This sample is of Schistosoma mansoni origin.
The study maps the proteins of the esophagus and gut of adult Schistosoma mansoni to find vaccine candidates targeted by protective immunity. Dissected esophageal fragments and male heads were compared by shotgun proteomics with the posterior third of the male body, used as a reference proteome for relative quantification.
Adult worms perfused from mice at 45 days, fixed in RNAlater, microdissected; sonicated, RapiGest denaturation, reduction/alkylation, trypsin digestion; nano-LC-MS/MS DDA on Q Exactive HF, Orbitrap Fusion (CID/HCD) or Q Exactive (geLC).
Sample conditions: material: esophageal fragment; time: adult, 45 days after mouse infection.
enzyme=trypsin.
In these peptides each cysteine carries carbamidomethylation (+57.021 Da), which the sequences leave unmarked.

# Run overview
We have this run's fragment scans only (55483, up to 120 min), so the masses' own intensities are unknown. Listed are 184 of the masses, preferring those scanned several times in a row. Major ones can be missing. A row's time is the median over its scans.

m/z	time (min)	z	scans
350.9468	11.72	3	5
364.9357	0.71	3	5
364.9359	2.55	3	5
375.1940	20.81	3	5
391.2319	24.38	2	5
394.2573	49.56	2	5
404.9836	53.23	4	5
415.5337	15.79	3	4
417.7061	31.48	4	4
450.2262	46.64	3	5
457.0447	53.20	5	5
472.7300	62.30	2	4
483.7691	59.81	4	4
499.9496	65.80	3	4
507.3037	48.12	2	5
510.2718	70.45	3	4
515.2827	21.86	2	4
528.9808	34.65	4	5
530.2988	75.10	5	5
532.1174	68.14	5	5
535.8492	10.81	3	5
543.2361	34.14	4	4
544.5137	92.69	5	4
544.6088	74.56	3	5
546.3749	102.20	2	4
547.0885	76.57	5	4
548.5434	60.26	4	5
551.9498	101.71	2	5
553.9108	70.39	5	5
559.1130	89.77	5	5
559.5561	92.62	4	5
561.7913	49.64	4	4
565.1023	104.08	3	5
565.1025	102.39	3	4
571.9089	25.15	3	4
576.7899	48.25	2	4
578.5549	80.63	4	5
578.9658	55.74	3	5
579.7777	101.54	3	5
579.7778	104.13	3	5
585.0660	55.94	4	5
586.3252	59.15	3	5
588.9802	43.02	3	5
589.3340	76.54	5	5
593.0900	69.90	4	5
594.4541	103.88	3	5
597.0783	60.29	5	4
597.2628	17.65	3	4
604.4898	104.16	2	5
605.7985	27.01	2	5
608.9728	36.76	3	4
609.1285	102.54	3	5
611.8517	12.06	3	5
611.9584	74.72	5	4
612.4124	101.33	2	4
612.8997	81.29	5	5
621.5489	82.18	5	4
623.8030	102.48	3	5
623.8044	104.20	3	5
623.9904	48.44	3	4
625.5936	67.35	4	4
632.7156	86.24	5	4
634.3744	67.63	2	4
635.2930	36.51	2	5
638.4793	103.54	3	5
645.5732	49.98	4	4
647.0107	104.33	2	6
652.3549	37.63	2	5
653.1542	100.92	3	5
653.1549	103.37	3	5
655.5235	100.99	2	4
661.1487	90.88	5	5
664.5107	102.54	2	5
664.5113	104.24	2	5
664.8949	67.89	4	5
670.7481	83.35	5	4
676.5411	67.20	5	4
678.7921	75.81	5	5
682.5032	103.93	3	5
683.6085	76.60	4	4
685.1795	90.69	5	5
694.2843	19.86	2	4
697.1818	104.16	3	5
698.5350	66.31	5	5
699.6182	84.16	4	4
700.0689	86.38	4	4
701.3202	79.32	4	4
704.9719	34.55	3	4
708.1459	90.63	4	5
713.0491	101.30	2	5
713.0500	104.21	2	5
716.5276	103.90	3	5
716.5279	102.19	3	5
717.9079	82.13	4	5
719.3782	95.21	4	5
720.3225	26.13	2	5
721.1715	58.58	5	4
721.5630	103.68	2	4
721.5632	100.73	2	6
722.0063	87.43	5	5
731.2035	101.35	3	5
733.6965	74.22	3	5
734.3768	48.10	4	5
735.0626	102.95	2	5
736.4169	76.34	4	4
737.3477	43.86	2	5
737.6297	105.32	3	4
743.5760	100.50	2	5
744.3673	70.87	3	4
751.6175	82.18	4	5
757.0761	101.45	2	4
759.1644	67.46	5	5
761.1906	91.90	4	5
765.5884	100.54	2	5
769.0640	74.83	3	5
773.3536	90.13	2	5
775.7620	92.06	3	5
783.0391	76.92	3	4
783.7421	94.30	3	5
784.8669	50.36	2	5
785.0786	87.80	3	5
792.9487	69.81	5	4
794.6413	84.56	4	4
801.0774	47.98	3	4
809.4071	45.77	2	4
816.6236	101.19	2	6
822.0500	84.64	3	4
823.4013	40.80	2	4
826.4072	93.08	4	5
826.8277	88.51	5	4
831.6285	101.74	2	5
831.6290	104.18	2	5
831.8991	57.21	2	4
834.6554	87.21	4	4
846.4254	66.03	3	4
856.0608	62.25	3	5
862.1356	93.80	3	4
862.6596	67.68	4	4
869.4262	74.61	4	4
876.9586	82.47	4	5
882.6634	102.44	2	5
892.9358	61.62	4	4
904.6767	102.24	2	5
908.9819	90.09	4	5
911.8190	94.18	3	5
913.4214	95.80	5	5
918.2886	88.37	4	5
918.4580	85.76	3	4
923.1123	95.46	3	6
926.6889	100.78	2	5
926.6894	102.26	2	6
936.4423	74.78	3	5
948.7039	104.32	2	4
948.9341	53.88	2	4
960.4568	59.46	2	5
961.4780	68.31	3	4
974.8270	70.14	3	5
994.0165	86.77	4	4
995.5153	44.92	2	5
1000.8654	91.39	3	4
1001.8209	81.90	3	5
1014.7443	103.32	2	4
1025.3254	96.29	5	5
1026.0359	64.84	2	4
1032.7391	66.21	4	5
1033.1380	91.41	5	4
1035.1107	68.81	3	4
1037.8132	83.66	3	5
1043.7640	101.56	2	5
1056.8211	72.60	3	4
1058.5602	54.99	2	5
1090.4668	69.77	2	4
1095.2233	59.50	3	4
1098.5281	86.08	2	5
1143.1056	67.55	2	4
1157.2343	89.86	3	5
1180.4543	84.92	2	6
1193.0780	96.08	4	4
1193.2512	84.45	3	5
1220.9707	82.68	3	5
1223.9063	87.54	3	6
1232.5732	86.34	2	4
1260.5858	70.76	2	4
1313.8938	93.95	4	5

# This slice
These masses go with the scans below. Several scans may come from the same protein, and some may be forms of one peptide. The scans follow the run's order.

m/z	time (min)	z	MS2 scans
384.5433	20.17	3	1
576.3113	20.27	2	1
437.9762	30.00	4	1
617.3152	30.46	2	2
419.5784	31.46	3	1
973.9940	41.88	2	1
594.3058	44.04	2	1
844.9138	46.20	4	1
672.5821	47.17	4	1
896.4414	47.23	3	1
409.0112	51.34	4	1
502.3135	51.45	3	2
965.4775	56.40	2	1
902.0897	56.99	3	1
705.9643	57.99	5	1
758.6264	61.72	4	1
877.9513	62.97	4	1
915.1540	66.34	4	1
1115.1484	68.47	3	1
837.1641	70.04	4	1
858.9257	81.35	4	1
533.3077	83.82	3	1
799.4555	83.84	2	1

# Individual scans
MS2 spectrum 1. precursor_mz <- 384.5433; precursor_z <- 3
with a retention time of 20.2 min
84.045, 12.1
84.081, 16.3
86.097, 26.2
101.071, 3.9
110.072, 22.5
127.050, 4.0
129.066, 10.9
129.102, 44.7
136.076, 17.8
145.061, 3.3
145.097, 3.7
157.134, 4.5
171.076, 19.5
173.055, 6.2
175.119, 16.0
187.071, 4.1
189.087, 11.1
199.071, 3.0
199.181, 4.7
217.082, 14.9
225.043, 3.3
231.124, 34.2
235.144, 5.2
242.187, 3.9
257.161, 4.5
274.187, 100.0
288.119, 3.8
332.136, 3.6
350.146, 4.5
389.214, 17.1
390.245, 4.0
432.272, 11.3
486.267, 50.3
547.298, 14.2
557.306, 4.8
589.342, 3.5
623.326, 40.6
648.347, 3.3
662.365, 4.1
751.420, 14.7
Ions assigned:
m/z 175.119: y1+
m/z 274.187: y2+
m/z 389.214: y3+
m/z 486.267: y4+
m/z 623.326: y5+
m/z 751.420: y6+
m/z 217.082: b2+
m/z 288.119: b3+
m/z 257.161: y2-NH3+
m/z 199.071: b2-H2O+
m/z 648.347: b6-H2O+
m/z 189.087: a2+
m/z 187.071: internal DA
m/z 242.187: internal LK
m/z 350.146: internal HPD
m/z 84.081: K-NH3 immonium
m/z 86.097: L/I immonium
m/z 110.072: H immonium
Possible peptides:
1. TDALKHPDVR	secure

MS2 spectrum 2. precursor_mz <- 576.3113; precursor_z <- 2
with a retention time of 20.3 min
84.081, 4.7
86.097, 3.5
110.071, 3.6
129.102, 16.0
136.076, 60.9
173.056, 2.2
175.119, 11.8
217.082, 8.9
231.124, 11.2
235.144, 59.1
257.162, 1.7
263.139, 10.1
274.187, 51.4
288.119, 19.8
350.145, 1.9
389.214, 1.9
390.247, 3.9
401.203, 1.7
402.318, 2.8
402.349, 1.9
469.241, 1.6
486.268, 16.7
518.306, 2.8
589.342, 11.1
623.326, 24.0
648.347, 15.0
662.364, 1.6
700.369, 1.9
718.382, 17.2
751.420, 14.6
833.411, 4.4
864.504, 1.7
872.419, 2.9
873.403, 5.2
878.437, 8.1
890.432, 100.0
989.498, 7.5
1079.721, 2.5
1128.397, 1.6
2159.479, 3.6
Same neutral mass as scan 1, in a different charge state and at about the same time. The peaks in common include scan 1's b2+, b3+, y1+, y2+, y3+, y4+, y5+ and y6+.
Ions assigned:
m/z 175.119: y1+
m/z 274.187: y2+
m/z 389.214: y3+
m/z 486.268: y4+
m/z 623.326: y5+
m/z 751.420: y6+
m/z 864.504: y7+
m/z 217.082: b2+
m/z 288.119: b3+
m/z 401.203: b4+
m/z 878.437: b8+
m/z 257.162: y2-NH3+
m/z 469.241: y4-NH3+
m/z 648.347: b6-H2O+
m/z 350.145: internal HPD
m/z 84.081: K-NH3 immonium
m/z 86.097: L/I immonium
m/z 110.071: H immonium
Possible peptides:
1. TDALKHPDVR	secure

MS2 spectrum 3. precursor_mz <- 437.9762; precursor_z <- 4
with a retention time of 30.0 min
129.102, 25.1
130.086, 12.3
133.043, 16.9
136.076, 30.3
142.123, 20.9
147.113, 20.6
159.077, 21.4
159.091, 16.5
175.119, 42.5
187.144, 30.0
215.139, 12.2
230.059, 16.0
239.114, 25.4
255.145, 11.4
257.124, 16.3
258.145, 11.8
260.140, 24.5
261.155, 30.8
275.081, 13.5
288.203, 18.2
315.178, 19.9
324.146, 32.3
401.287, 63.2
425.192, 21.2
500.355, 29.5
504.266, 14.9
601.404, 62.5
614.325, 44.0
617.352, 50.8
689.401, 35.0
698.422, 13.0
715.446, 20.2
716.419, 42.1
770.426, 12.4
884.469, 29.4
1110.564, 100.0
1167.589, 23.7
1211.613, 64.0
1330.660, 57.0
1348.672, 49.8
Ions assigned:
m/z 175.119: y1+
m/z 614.325: y6+
m/z 770.426: y7+
m/z 884.469: y8+
m/z 1110.564: y10+
m/z 1211.613: y11+
m/z 1348.672: y12+
m/z 215.139: b2+
m/z 255.145: y2-NH3+
m/z 1330.660: y12-H2O+
m/z 187.144: a2+
m/z 425.192: internal TWH
m/z 159.091: W immonium
Possible peptides:
1. LTWHTPENRPSGTPR	secure
Likely also present: CNTVLIR, charge 2, m/z 438.24; its peaks: b2+ 275.081, y2+ 288.203, y3+ 401.287, y4+ 500.355, y5+ 601.404, y6+ 715.446

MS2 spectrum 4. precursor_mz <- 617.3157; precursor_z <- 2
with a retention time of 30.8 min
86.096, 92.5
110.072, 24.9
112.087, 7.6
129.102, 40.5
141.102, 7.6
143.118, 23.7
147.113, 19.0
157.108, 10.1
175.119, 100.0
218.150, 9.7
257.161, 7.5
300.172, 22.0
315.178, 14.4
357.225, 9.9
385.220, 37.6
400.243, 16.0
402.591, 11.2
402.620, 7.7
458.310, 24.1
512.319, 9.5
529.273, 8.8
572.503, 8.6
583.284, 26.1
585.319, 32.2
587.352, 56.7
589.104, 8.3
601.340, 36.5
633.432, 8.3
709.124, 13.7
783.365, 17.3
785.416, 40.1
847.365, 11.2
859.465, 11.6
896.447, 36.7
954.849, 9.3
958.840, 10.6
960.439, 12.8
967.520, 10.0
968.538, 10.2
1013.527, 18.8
Ions assigned:
m/z 175.119: y1+
m/z 458.310: y4+
m/z 587.352: y5+
m/z 385.220: b3+
m/z 847.365: b7+
m/z 960.439: b8+
m/z 157.108: y1-H2O+
m/z 257.161: y2-NH3+
m/z 785.416: y7-CH4SO+
m/z 1013.527: y9-CH4SO+
m/z 583.284: b5-CH4SO+
m/z 783.365: b7-CH4SO+
m/z 896.447: b8-CH4SO+
m/z 357.225: a3+
m/z 585.319: p-CH4SO++
m/z 86.096: L/I immonium
m/z 112.087: R-NH3 immonium
Possible peptides:
1. RLDM(ox)DEALVR	secure

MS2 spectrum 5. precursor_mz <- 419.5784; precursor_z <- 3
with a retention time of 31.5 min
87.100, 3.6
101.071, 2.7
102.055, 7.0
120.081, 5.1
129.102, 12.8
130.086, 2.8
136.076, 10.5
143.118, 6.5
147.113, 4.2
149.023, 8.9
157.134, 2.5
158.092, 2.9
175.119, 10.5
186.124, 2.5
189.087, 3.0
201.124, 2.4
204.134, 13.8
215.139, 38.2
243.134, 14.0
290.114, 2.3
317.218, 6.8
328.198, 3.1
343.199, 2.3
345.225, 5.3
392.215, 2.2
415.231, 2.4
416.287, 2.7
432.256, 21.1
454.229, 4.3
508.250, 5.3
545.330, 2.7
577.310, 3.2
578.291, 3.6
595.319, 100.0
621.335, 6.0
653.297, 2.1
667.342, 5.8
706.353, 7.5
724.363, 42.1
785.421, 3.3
Ions assigned:
m/z 147.113: y1+
m/z 204.134: y2+
m/z 317.218: y3+
m/z 416.287: y4+
m/z 545.330: y5+
m/z 343.199: b3+
m/z 129.102: y1-H2O+
m/z 130.086: y1-NH3+
m/z 186.124: y2-H2O+
m/z 101.071: Q immonium
m/z 102.055: E immonium
Possible peptides:
1. VKDLQQEVIGK	probable

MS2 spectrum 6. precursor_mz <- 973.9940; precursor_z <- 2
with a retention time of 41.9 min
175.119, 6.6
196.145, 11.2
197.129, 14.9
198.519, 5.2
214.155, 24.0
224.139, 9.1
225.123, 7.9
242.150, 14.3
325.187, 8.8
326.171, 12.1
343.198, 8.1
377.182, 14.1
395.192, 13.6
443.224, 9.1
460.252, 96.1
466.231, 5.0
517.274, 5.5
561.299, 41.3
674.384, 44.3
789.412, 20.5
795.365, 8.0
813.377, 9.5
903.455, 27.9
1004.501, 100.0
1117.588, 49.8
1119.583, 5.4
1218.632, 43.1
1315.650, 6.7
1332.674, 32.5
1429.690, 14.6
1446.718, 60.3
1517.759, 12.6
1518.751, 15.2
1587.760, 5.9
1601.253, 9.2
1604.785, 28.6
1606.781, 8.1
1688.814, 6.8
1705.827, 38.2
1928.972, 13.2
Ions assigned:
m/z 175.119: y1+
m/z 460.252: y4+
m/z 561.299: y5+
m/z 674.384: y6+
m/z 789.412: y7+
m/z 903.455: y8+
m/z 1004.501: y9+
m/z 1117.588: y10+
m/z 1218.632: y11+
m/z 1332.674: y12+
m/z 1446.718: y13+
m/z 1517.759: y14+
m/z 1604.785: y15+
m/z 1705.827: y16+
m/z 242.150: b2+
m/z 343.198: b3+
m/z 443.224: y4-NH3+
m/z 1315.650: y12-NH3+
m/z 1429.690: y13-NH3+
m/z 1587.760: y15-NH3+
m/z 1688.814: y16-NH3+
m/z 224.139: b2-H2O+
m/z 225.123: b2-NH3+
m/z 325.187: b3-H2O+
m/z 326.171: b3-NH3+
m/z 813.377: b8-NH3+
m/z 214.155: a2+
m/z 1518.751: y14+ iso1
Possible peptides:
1. QLTSANNTITNDITPSTR	secure

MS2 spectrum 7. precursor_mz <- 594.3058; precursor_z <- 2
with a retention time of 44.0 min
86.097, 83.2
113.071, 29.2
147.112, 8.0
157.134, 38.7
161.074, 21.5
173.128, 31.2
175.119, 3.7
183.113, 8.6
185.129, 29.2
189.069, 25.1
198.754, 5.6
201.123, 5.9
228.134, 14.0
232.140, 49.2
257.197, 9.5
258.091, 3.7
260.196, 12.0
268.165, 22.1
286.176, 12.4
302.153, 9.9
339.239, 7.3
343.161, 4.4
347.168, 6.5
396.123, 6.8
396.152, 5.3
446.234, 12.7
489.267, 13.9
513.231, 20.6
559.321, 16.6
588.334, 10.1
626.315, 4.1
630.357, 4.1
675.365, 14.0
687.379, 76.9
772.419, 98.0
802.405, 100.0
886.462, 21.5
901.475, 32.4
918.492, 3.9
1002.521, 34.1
Ions assigned:
m/z 147.112: y1+
m/z 260.196: y2+
m/z 489.267: y4+
m/z 588.334: y5+
m/z 675.365: y6+
m/z 772.419: y7+
m/z 886.462: y8+
m/z 189.069: b2+
m/z 302.153: b3+
m/z 161.074: a2+
m/z 343.161: internal NDL
m/z 513.231: internal PSVND
m/z 626.315: internal PSVNDL
m/z 86.097: L/I immonium
Possible peptides:
1. GMLNPSVNDLK	secure
Likely also present: ALTVDGAIVDGR, charge 2, m/z 593.82; its peaks: y1+ 175.119, b2+ 185.129, y2+ 232.140, b3+ 286.176, y3+ 347.168, y4+ 446.234, y5+ 559.321, y6+ 630.357, y7+ 687.379, y8+ 802.405, y9+ 901.475, y10+ 1002.521

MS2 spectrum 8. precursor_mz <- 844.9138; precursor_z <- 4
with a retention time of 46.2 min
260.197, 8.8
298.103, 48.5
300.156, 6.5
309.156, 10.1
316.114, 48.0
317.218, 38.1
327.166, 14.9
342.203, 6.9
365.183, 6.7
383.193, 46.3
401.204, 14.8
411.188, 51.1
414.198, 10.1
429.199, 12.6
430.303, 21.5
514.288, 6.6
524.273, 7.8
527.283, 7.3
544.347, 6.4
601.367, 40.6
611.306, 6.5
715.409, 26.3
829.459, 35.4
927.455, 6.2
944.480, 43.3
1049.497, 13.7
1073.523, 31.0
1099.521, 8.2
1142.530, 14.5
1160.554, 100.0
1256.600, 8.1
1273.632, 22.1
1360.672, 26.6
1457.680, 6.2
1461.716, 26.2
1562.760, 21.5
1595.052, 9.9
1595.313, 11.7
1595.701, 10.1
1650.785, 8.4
Ions assigned:
m/z 260.197: y2+
m/z 317.218: y3+
m/z 430.303: y4+
m/z 544.347: y5+
m/z 601.367: y6+
m/z 715.409: y7+
m/z 829.459: y8+
m/z 944.480: y9+
m/z 1073.523: y10+
m/z 1160.554: y11+
m/z 1273.632: y12+
m/z 1360.672: y13+
m/z 1461.716: y14+
m/z 1562.760: y15+
m/z 316.114: b3+
m/z 429.199: b4+
m/z 927.455: y9-NH3+
m/z 298.103: b3-H2O+
m/z 411.188: b4-H2O+
m/z 524.273: b5-H2O+
m/z 611.306: b6-H2O+
m/z 401.204: a4+
m/z 300.156: internal ADL
m/z 309.156: internal PTQ-H2O
m/z 327.166: internal PTQ
m/z 342.203: internal DLL
m/z 414.198: internal SPTQ
Possible peptides:
1. EADLLSPTQIHQEQHSTTSLSEDNNGNIGLK	secure

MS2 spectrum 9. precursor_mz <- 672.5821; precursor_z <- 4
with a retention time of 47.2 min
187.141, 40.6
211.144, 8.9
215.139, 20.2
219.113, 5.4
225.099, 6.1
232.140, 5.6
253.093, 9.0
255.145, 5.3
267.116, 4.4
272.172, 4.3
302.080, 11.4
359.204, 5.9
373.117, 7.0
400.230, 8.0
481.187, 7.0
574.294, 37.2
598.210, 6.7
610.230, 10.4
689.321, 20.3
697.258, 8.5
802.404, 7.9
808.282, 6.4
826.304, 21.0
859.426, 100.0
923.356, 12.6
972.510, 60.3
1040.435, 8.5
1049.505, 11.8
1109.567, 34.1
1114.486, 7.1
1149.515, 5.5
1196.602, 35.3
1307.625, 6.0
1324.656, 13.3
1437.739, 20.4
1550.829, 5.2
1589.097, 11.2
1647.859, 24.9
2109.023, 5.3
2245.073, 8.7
Ions assigned:
m/z 272.172: y2+
m/z 359.204: y3+
m/z 574.294: y5+
m/z 689.321: y6+
m/z 802.404: y7+
m/z 859.426: y8+
m/z 972.510: y9+
m/z 1109.567: y10+
m/z 1196.602: y11+
m/z 1324.656: y12+
m/z 1437.739: y13+
m/z 1550.829: y14+
m/z 2245.073: y20+
m/z 215.139: b2+
m/z 1040.435: b9+
m/z 255.145: y2-NH3+
m/z 1307.625: y12-NH3+
m/z 211.144: internal PI
m/z 225.099: internal SH
m/z 253.093: internal HD
m/z 481.187: internal PMHD
m/z 610.230: internal PMHDE
m/z 697.258: internal PMHDES
Possible peptides:
1. ITPMHDESEPILQSHLGLDSQSPR	secure

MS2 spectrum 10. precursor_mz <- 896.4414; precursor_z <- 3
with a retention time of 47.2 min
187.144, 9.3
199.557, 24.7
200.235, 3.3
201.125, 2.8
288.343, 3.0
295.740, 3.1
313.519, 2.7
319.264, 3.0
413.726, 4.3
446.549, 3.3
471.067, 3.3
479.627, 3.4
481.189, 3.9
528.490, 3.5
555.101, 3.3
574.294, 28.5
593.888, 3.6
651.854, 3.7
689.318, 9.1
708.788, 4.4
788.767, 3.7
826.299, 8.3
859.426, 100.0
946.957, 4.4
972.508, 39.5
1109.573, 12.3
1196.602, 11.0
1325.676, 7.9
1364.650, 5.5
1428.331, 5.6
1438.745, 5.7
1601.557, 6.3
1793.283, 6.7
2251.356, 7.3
The same neutral mass as scan 9, in a different charge state and at about the same time. Shared peaks include scan 9's y5+, y6+, y8+, y9+, y10+ and y11+.
Ions assigned:
m/z 574.294: y5+
m/z 689.318: y6+
m/z 859.426: y8+
m/z 972.508: y9+
m/z 1109.573: y10+
m/z 1196.602: y11+
m/z 187.144: a2+
m/z 481.189: internal PMHD
Possible peptides:
1. ITPMHDESEPILQSHLGLDSQSPR	probable

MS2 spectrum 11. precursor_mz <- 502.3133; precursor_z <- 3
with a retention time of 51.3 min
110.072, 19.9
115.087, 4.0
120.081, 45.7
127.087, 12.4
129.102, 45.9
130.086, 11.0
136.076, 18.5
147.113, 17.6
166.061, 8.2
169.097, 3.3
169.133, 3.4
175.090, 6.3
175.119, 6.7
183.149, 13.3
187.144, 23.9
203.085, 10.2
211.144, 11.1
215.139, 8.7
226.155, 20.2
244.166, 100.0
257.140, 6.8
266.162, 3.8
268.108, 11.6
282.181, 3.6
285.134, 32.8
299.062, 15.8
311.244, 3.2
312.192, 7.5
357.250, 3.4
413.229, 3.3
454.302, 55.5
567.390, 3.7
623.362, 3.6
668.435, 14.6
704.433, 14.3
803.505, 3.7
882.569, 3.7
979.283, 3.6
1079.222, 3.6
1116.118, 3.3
Ions assigned:
m/z 147.113: y1+
m/z 244.166: y2+
m/z 357.250: y3+
m/z 454.302: y4+
m/z 567.390: y5+
m/z 668.435: y6+
m/z 882.569: y8+
m/z 285.134: b2+
m/z 413.229: b3+
m/z 623.362: b5+
m/z 312.192: b5++
m/z 129.102: y1-H2O+
m/z 130.086: y1-NH3+
m/z 226.155: y2-H2O+
m/z 257.140: a2+
m/z 183.149: internal PI-CO
m/z 187.144: internal IT-CO
m/z 211.144: internal PI
m/z 215.139: internal IT
m/z 266.162: internal HK
m/z 110.072: H immonium
m/z 120.081: F immonium
Possible peptides:
1. FHKPITLTIPLPK	secure

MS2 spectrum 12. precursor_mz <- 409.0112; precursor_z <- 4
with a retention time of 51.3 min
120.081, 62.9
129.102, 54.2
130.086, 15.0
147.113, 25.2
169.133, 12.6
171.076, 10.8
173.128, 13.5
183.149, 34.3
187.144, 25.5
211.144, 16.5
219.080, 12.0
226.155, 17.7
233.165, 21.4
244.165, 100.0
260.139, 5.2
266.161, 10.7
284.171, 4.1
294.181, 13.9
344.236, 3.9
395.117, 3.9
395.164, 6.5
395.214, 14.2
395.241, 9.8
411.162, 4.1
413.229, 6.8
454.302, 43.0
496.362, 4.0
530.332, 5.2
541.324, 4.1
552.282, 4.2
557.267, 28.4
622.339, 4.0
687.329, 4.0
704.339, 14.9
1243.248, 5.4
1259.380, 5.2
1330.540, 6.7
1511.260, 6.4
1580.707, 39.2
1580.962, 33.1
Relative to scan 11, the neutral mass is about 128.10 Da heavier. Recurring here: that scan's y1+, y2+ and y4+. Moved by the same mass: that scan's b2+ to 413.229 (b3+ here), b3+ to 541.324 (b4+ here).
Ions assigned:
m/z 147.113: y1+
m/z 244.165: y2+
m/z 454.302: y4+
m/z 413.229: b3+
m/z 541.324: b4+
m/z 129.102: y1-H2O+
m/z 130.086: y1-NH3+
m/z 226.155: y2-H2O+
m/z 120.081: F immonium
Possible peptides:
1. KFHKPITLTIPLPK	probable

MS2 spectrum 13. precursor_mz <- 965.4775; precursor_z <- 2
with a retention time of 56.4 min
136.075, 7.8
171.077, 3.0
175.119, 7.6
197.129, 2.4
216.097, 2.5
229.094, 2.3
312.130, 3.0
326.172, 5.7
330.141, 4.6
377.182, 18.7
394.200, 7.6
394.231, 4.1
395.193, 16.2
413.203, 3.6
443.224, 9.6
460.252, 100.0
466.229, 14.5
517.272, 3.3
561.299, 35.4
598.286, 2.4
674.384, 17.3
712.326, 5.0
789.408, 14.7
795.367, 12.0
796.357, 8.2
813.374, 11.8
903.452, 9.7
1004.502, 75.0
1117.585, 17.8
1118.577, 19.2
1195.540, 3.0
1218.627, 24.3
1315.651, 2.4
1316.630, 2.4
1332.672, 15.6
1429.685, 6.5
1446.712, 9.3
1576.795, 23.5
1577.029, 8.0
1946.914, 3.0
Against scan 6, this peptide measures about 17.03 Da lighter. The peaks in common include that scan's y6+, y7+, y8+, y9+, y10+, y11+, y12+ and y13+. Shifted by that mass: that scan's b3+ to 326.172.
Ions assigned:
m/z 175.119: y1+
m/z 460.252: y4+
m/z 561.299: y5+
m/z 674.384: y6+
m/z 789.408: y7+
m/z 903.452: y8+
m/z 1004.502: y9+
m/z 1117.585: y10+
m/z 1218.627: y11+
m/z 1332.672: y12+
m/z 1446.712: y13+
m/z 326.172: b3+
m/z 413.203: b4+
m/z 598.286: b6+
m/z 712.326: b7+
m/z 813.374: b8+
m/z 443.224: y4-NH3+
m/z 1315.651: y12-NH3+
m/z 1429.685: y13-NH3+
m/z 395.193: b4-H2O+
m/z 466.229: b5-H2O+
m/z 795.367: b8-H2O+
m/z 197.129: a2+
m/z 216.097: internal NT
m/z 229.094: internal NN
m/z 312.130: internal NNT-H2O
m/z 330.141: internal NNT
Possible peptides:
1. (pyro)-QLTSANNTITNDITPSTR	secure

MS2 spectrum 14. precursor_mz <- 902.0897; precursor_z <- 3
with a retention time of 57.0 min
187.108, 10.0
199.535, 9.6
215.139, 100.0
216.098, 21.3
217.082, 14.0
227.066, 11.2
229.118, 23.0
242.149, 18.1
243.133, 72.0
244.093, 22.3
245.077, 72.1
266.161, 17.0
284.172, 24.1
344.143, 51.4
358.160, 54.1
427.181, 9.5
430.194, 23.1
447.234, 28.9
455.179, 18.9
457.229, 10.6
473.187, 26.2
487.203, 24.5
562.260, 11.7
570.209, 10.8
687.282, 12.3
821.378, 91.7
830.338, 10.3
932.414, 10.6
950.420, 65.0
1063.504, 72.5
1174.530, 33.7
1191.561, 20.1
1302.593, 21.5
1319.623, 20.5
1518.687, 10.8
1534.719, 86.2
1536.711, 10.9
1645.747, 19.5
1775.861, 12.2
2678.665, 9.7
Ions assigned:
m/z 284.172: y2+
m/z 447.234: y3+
m/z 562.260: y4+
m/z 821.378: y7+
m/z 950.420: y8+
m/z 1063.504: y9+
m/z 1191.561: y10+
m/z 1319.623: y11+
m/z 1534.719: y13+
m/z 1775.861: y15+
m/z 243.133: b2+
m/z 358.160: b3+
m/z 487.203: b4+
m/z 830.338: b7+
m/z 266.161: y2-H2O+
m/z 932.414: y8-H2O+
m/z 1174.530: y10-NH3+
m/z 1302.593: y11-NH3+
m/z 1645.747: y14-NH3+
m/z 215.139: a2+
m/z 216.098: internal QS
m/z 217.082: internal ES
m/z 227.066: internal ED-H2O
m/z 229.118: internal EV
m/z 242.149: internal LQ
m/z 245.077: internal ED
m/z 344.143: internal DEV
m/z 457.229: internal EDVL
m/z 473.187: internal EDEV
Possible peptides:
1. LEDEVEDVLQSQQQLESTADYHK	secure

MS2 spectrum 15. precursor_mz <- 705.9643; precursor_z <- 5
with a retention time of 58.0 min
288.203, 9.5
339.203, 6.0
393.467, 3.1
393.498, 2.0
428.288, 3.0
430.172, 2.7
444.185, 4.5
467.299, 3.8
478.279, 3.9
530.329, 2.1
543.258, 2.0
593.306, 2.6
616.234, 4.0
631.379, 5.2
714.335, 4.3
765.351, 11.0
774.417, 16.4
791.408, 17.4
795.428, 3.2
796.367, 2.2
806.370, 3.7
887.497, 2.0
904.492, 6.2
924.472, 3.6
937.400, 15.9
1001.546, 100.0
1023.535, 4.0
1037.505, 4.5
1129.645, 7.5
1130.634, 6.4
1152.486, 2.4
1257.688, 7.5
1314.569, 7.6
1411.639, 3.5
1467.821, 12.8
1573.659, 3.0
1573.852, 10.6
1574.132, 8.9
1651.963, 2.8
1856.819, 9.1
Ions assigned:
m/z 288.203: y2+
m/z 530.329: y4+
m/z 631.379: y5+
m/z 791.408: y6+
m/z 904.492: y7+
m/z 1001.546: y8+
m/z 1129.645: y9+
m/z 1257.688: y10+
m/z 1651.963: y14+
m/z 339.203: b3+
m/z 478.279: b4-NH3+
m/z 593.306: b5-NH3+
m/z 765.351: b7-NH3+
m/z 937.400: b9-NH3+
m/z 1152.486: b11-NH3+
m/z 1314.569: b12-H2O+
m/z 714.335: b13-H2O++
m/z 1856.819: b16-H2O+
m/z 430.172: internal YHE
m/z 444.185: internal RDGD
m/z 467.299: internal PIQK
m/z 543.258: internal IYHE
Possible peptides:
1. QPIRDGDGDSQYIYHEIAPIQKPLCTLEIR	probable

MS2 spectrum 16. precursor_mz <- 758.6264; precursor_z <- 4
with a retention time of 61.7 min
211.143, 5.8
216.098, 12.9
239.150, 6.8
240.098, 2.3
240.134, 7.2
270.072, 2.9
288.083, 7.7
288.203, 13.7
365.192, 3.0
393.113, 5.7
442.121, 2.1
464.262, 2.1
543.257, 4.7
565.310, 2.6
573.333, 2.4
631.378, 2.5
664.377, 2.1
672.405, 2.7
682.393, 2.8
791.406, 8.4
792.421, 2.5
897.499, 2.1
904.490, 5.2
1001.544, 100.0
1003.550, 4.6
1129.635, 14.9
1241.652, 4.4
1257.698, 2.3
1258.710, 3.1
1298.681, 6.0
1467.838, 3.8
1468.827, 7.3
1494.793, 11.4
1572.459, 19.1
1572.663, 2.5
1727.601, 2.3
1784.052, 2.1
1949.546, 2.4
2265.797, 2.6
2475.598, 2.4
Against scan 15, this peptide measures about 494.31 Da lighter. Recurring here: that scan's y2+, y5+, y6+, y7+, y8+, y9+ and y10+.
Ions assigned:
m/z 288.203: y2+
m/z 631.378: y5+
m/z 791.406: y6+
m/z 904.490: y7+
m/z 1001.544: y8+
m/z 1129.635: y9+
m/z 1257.698: y10+
m/z 1467.838: y12+
m/z 288.083: b3+
m/z 270.072: b3-H2O+
m/z 442.121: b5-H2O+
m/z 211.143: internal PI
m/z 216.098: internal SQ
m/z 543.257: internal IYHE
m/z 1258.710: y10+ iso1
Possible peptides:
1. DGDGDSQYIYHEIAPIQKPLCTLEIR	probable

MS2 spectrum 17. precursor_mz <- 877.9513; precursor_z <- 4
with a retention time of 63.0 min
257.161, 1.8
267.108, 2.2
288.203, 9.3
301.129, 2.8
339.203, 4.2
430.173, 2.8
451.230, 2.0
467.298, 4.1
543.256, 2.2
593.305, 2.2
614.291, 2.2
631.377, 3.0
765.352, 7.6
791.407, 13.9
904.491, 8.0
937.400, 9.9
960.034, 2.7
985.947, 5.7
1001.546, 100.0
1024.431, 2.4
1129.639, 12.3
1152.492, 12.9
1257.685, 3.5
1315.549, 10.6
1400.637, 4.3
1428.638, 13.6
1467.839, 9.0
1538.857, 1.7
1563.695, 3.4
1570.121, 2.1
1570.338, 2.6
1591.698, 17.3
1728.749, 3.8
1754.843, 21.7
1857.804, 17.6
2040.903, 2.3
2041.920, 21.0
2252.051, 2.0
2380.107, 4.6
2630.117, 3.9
Compared with scan 15, this peptide measures about 17.01 Da lighter. Recurring here: scan 15's y2+, y5+, y6+, y7+, y8+ and y9+.
Ions assigned:
m/z 288.203: y2+
m/z 631.377: y5+
m/z 791.407: y6+
m/z 904.491: y7+
m/z 1001.546: y8+
m/z 1129.639: y9+
m/z 1467.839: y12+
m/z 593.305: b5+
m/z 765.352: b7+
m/z 937.400: b9+
m/z 1024.431: b10+
m/z 1152.492: b11+
m/z 1315.549: b12+
m/z 1428.638: b13+
m/z 1591.698: b14+
m/z 1728.749: b15+
m/z 1857.804: b16+
m/z 985.947: b17++
m/z 2041.920: b18+
m/z 2252.051: b20+
m/z 2380.107: b21+
m/z 1400.637: a13+
m/z 257.161: internal QK
m/z 267.108: internal HE
m/z 301.129: internal YH
m/z 339.203: internal PIQ
m/z 430.173: internal YHE
m/z 451.230: internal HEIA
m/z 467.298: internal PIQK
m/z 543.256: internal IYHE
Possible peptides:
1. (pyro)-QPIRDGDGDSQYIYHEIAPIQKPLCTLEIR	probable

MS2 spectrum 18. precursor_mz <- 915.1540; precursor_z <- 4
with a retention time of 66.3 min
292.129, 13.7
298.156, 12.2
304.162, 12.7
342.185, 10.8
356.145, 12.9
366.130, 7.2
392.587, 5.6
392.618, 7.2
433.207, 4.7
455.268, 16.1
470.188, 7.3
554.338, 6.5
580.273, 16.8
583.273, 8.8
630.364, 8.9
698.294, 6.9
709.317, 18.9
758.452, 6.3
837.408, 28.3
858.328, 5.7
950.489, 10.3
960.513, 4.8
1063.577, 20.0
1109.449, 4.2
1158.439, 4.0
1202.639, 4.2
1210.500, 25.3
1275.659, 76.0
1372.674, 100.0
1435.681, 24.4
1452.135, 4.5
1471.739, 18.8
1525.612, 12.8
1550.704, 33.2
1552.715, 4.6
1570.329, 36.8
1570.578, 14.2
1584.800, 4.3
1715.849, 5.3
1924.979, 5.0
Ions assigned:
m/z 304.162: y2+
m/z 433.207: y3+
m/z 580.273: y4+
m/z 709.317: y5+
m/z 837.408: y6+
m/z 950.489: y7+
m/z 1063.577: y8+
m/z 1275.659: y10+
m/z 1435.681: y11+
m/z 1550.704: y12+
m/z 1109.449: b9+
m/z 1210.500: b10+
m/z 1525.612: b12+
m/z 298.156: b2-NH3+
m/z 356.145: internal EPE
m/z 470.188: internal PEEN
m/z 583.273: internal PEENL
m/z 698.294: internal PEENLD
Possible peptides:
1. WKGYSEEDNTWEPEENLDCPDLIKEFEER	probable
Likely also present: YQSDYYPIMIVPADESDKPIWSK, charge 3, m/z 915.78; its peaks: b2+ 292.129, y5+ 630.364, y6+ 758.452, y8+ 960.513, y12+ 1372.674, y13+ 1471.739

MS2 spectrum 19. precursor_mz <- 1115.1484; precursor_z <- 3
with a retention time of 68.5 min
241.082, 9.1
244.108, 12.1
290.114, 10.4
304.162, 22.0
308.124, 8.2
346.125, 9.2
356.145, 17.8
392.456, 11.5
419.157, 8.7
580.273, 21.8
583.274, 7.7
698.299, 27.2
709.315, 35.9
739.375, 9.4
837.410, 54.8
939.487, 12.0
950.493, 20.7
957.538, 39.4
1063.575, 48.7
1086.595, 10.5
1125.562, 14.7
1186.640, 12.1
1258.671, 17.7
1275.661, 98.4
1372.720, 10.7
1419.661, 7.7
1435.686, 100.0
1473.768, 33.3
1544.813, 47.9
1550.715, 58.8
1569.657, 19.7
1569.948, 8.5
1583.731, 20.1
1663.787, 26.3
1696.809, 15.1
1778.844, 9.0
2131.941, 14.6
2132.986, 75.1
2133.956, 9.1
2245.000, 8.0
Against scan 18, this peptide measures about 314.16 Da lighter. The peaks in common include that scan's y4+, y5+, y6+, y7+, y8+, y10+, y11+ and y12+.
Ions assigned:
m/z 304.162: y2+
m/z 580.273: y4+
m/z 709.315: y5+
m/z 837.410: y6+
m/z 950.493: y7+
m/z 1063.575: y8+
m/z 1275.661: y10+
m/z 1435.686: y11+
m/z 1550.715: y12+
m/z 1663.787: y13+
m/z 2132.986: y17+
m/z 308.124: b3+
m/z 2245.000: y18-NH3+
m/z 290.114: b3-H2O+
m/z 419.157: b4-H2O+
m/z 346.125: internal SEE
m/z 356.145: internal EPE
m/z 583.274: internal PEENL
m/z 698.299: internal PEENLD
Possible peptides:
1. GYSEEDNTWEPEENLDCPDLIKEFEER	probable

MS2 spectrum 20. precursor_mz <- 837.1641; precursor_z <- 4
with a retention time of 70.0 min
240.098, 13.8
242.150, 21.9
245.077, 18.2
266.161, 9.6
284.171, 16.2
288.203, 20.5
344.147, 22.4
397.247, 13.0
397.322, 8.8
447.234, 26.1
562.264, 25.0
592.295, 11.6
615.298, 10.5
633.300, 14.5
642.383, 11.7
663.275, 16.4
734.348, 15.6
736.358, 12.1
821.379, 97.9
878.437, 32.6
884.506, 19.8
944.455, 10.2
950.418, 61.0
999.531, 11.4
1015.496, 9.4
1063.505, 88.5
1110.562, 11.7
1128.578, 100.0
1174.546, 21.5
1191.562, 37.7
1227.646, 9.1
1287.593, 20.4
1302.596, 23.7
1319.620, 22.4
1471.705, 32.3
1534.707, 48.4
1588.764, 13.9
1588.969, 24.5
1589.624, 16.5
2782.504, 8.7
Against scan 14, this peptide measures about 641.38 Da heavier. The peaks in common include scan 14's y3+, y4+, y7+, y8+, y9+, y10+, y11+ and y13+. Shifted by that mass: scan 14's b2+ to 884.506 (b8+ here), b3+ to 999.531 (b9+ here), b4+ to 1128.578 (b10+ here), b7+ to 1471.705 (b13+ here).
Ions assigned:
m/z 284.171: y2+
m/z 447.234: y3+
m/z 562.264: y4+
m/z 633.300: y5+
m/z 734.348: y6+
m/z 821.379: y7+
m/z 950.418: y8+
m/z 1063.505: y9+
m/z 1191.562: y10+
m/z 1319.620: y11+
m/z 1534.707: y13+
m/z 642.383: b6+
m/z 884.506: b8+
m/z 999.531: b9+
m/z 1128.578: b10+
m/z 1227.646: b11+
m/z 1471.705: b13+
m/z 736.358: b13++
m/z 266.161: y2-H2O+
m/z 1174.546: y10-NH3+
m/z 1302.596: y11-NH3+
m/z 1110.562: b10-H2O+
m/z 242.150: internal LQ
m/z 245.077: internal ED
m/z 344.147: internal DEV
Possible peptides:
1. IADTLKLEDEVEDVLQSQQQLESTADYHK	secure

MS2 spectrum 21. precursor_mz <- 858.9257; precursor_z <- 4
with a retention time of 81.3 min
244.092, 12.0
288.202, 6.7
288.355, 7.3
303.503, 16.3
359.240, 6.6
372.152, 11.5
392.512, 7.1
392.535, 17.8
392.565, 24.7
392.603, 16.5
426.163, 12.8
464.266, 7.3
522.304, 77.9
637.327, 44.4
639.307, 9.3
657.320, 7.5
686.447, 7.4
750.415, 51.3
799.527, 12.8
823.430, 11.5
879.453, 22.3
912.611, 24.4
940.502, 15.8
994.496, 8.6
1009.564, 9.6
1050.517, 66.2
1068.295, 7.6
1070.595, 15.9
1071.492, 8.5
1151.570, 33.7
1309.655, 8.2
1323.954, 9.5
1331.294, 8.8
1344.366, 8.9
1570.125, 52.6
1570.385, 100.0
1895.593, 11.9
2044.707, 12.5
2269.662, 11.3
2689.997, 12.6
Ions assigned:
m/z 288.202: y2+
m/z 359.240: y3+
m/z 522.304: y4+
m/z 637.327: y5+
m/z 750.415: y6+
m/z 879.453: y7+
m/z 1050.517: y9+
m/z 1151.570: y10+
m/z 1309.655: y12+
m/z 657.320: b6+
m/z 940.502: b9+
m/z 639.307: b6-H2O+
m/z 823.430: b8-H2O+
m/z 244.092: internal QD
m/z 372.152: internal QDQ
Possible peptides:
1. TIQDQALAVLLAWREENGDSATGNELDYALR	probable

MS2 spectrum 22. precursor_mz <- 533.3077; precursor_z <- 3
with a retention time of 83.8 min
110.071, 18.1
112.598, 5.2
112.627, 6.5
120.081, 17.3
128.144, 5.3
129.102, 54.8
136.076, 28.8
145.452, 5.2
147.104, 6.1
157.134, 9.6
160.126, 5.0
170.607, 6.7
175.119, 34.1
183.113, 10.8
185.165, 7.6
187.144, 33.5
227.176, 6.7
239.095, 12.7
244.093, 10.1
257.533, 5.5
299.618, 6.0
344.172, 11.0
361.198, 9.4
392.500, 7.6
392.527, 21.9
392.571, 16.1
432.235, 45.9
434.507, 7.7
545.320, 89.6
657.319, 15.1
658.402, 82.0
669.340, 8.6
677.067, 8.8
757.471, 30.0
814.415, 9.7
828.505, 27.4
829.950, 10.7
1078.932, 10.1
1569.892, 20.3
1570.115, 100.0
Ions assigned:
m/z 175.119: y1+
m/z 361.198: y2+
m/z 432.235: y3+
m/z 545.320: y4+
m/z 658.402: y5+
m/z 757.471: y6+
m/z 828.505: y7+
m/z 657.319: b6+
m/z 344.172: y2-NH3+
m/z 187.144: a2+
m/z 227.176: internal LL
m/z 244.093: internal QD
Possible peptides:
1. TIQDQALAVLLAWR	secure

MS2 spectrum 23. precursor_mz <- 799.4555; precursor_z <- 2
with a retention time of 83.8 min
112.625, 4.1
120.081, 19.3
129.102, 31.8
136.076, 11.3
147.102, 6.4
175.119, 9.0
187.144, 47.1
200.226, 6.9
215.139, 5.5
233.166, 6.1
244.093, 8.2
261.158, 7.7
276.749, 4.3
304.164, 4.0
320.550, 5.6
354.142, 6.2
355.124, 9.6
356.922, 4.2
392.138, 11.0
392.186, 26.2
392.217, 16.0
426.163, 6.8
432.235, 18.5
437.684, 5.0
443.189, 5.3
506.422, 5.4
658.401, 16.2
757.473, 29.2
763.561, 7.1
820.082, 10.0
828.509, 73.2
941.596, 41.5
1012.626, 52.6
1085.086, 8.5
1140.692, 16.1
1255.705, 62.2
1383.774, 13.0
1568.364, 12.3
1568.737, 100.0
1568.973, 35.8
The same neutral mass as scan 22, at another charge and at about the same time. Shared peaks include that scan's y1+, y3+, y5+, y6+ and y7+.
Ions assigned:
m/z 175.119: y1+
m/z 432.235: y3+
m/z 658.401: y5+
m/z 757.473: y6+
m/z 828.509: y7+
m/z 941.596: y8+
m/z 1012.626: y9+
m/z 1140.692: y10+
m/z 1255.705: y11+
m/z 1383.774: y12+
m/z 215.139: b2+
m/z 187.144: a2+
m/z 244.093: internal QD
m/z 443.189: internal QDQA
Possible peptides:
1. TIQDQALAVLLAWR	secure

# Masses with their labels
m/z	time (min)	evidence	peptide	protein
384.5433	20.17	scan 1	TDALKHPDVR	Putative ankyrin 2,3/unc44 (A0A3Q0KP19)
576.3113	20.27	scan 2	TDALKHPDVR	Putative ankyrin 2,3/unc44 (A0A3Q0KP19)
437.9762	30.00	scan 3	LTWHTPENRPSGTPR	Putative chromobox protein (G4VDS7)
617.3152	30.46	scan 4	RLDM(ox)DEALVR	Putative ankyrin 2,3/unc44 (A0A3Q0KP19)
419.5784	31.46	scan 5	VKDLQQEVIGK	Putative ankyrin 2,3/unc44 (A0A3Q0KP19)
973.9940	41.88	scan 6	QLTSANNTITNDITPSTR	Putative ankyrin 2,3/unc44 (A0A3Q0KP19)
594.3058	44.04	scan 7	GMLNPSVNDLK	Putative ankyrin 2,3/unc44 (A0A3Q0KP19)
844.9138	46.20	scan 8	EADLLSPTQIHQEQHSTTSLSEDNNGNIGLK	Putative ankyrin 2,3/unc44 (A0A3Q0KP19)
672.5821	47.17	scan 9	ITPMHDESEPILQSHLGLDSQSPR	Putative ankyrin 2,3/unc44 (A0A3Q0KP19)
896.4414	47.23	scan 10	ITPMHDESEPILQSHLGLDSQSPR	Putative ankyrin 2,3/unc44 (A0A3Q0KP19)
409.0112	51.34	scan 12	KFHKPITLTIPLPK	Putative ankyrin 2,3/unc44 (A0A3Q0KP19)
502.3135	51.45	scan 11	FHKPITLTIPLPK	Putative ankyrin 2,3/unc44 (A0A3Q0KP19)
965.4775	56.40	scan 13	(pyro)-QLTSANNTITNDITPSTR	Putative ankyrin 2,3/unc44 (A0A3Q0KP19)
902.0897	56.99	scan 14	LEDEVEDVLQSQQQLESTADYHK	Putative ankyrin 2,3/unc44 (A0A3Q0KP19)
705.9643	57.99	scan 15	QPIRDGDGDSQYIYHEIAPIQKPLCTLEIR	Putative ankyrin 2,3/unc44 (A0A3Q0KP19)
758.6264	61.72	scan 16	DGDGDSQYIYHEIAPIQKPLCTLEIR	Putative ankyrin 2,3/unc44 (A0A3Q0KP19)
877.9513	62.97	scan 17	(pyro)-QPIRDGDGDSQYIYHEIAPIQKPLCTLEIR	Putative ankyrin 2,3/unc44 (A0A3Q0KP19)
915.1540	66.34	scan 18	WKGYSEEDNTWEPEENLDCPDLIKEFEER	Putative chromobox protein (G4VDS7)
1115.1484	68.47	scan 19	GYSEEDNTWEPEENLDCPDLIKEFEER	Putative chromobox protein (G4VDS7)
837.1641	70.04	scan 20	IADTLKLEDEVEDVLQSQQQLESTADYHK	Putative ankyrin 2,3/unc44 (A0A3Q0KP19)
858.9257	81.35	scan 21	TIQDQALAVLLAWREENGDSATGNELDYALR	Putative ankyrin 2,3/unc44 (A0A3Q0KP19)
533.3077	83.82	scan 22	TIQDQALAVLLAWR	Putative ankyrin 2,3/unc44 (A0A3Q0KP19)
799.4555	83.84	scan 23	TIQDQALAVLLAWR	Putative ankyrin 2,3/unc44 (A0A3Q0KP19)

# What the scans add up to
- Scans 1, 2, 4, 5, 6, 7, 8, 9, 10, 11, 12, 13, 14, 15, 16, 17, 20, 21, 22 and 23: 15 peptides of Putative ankyrin 2,3/unc44 (A0A3Q0KP19). These scans cover residues 1275-1288, 1293-1303, 1388-1397, 1469-1479, 1488-1517, 1689-1719, 1803-1836 and 1941-2018 of its 2201 residues.
- Scans 3, 18 and 19: 3 peptides of Putative chromobox protein (G4VDS7). These scans cover residues 39-67 and 216-230 of its 245 residues.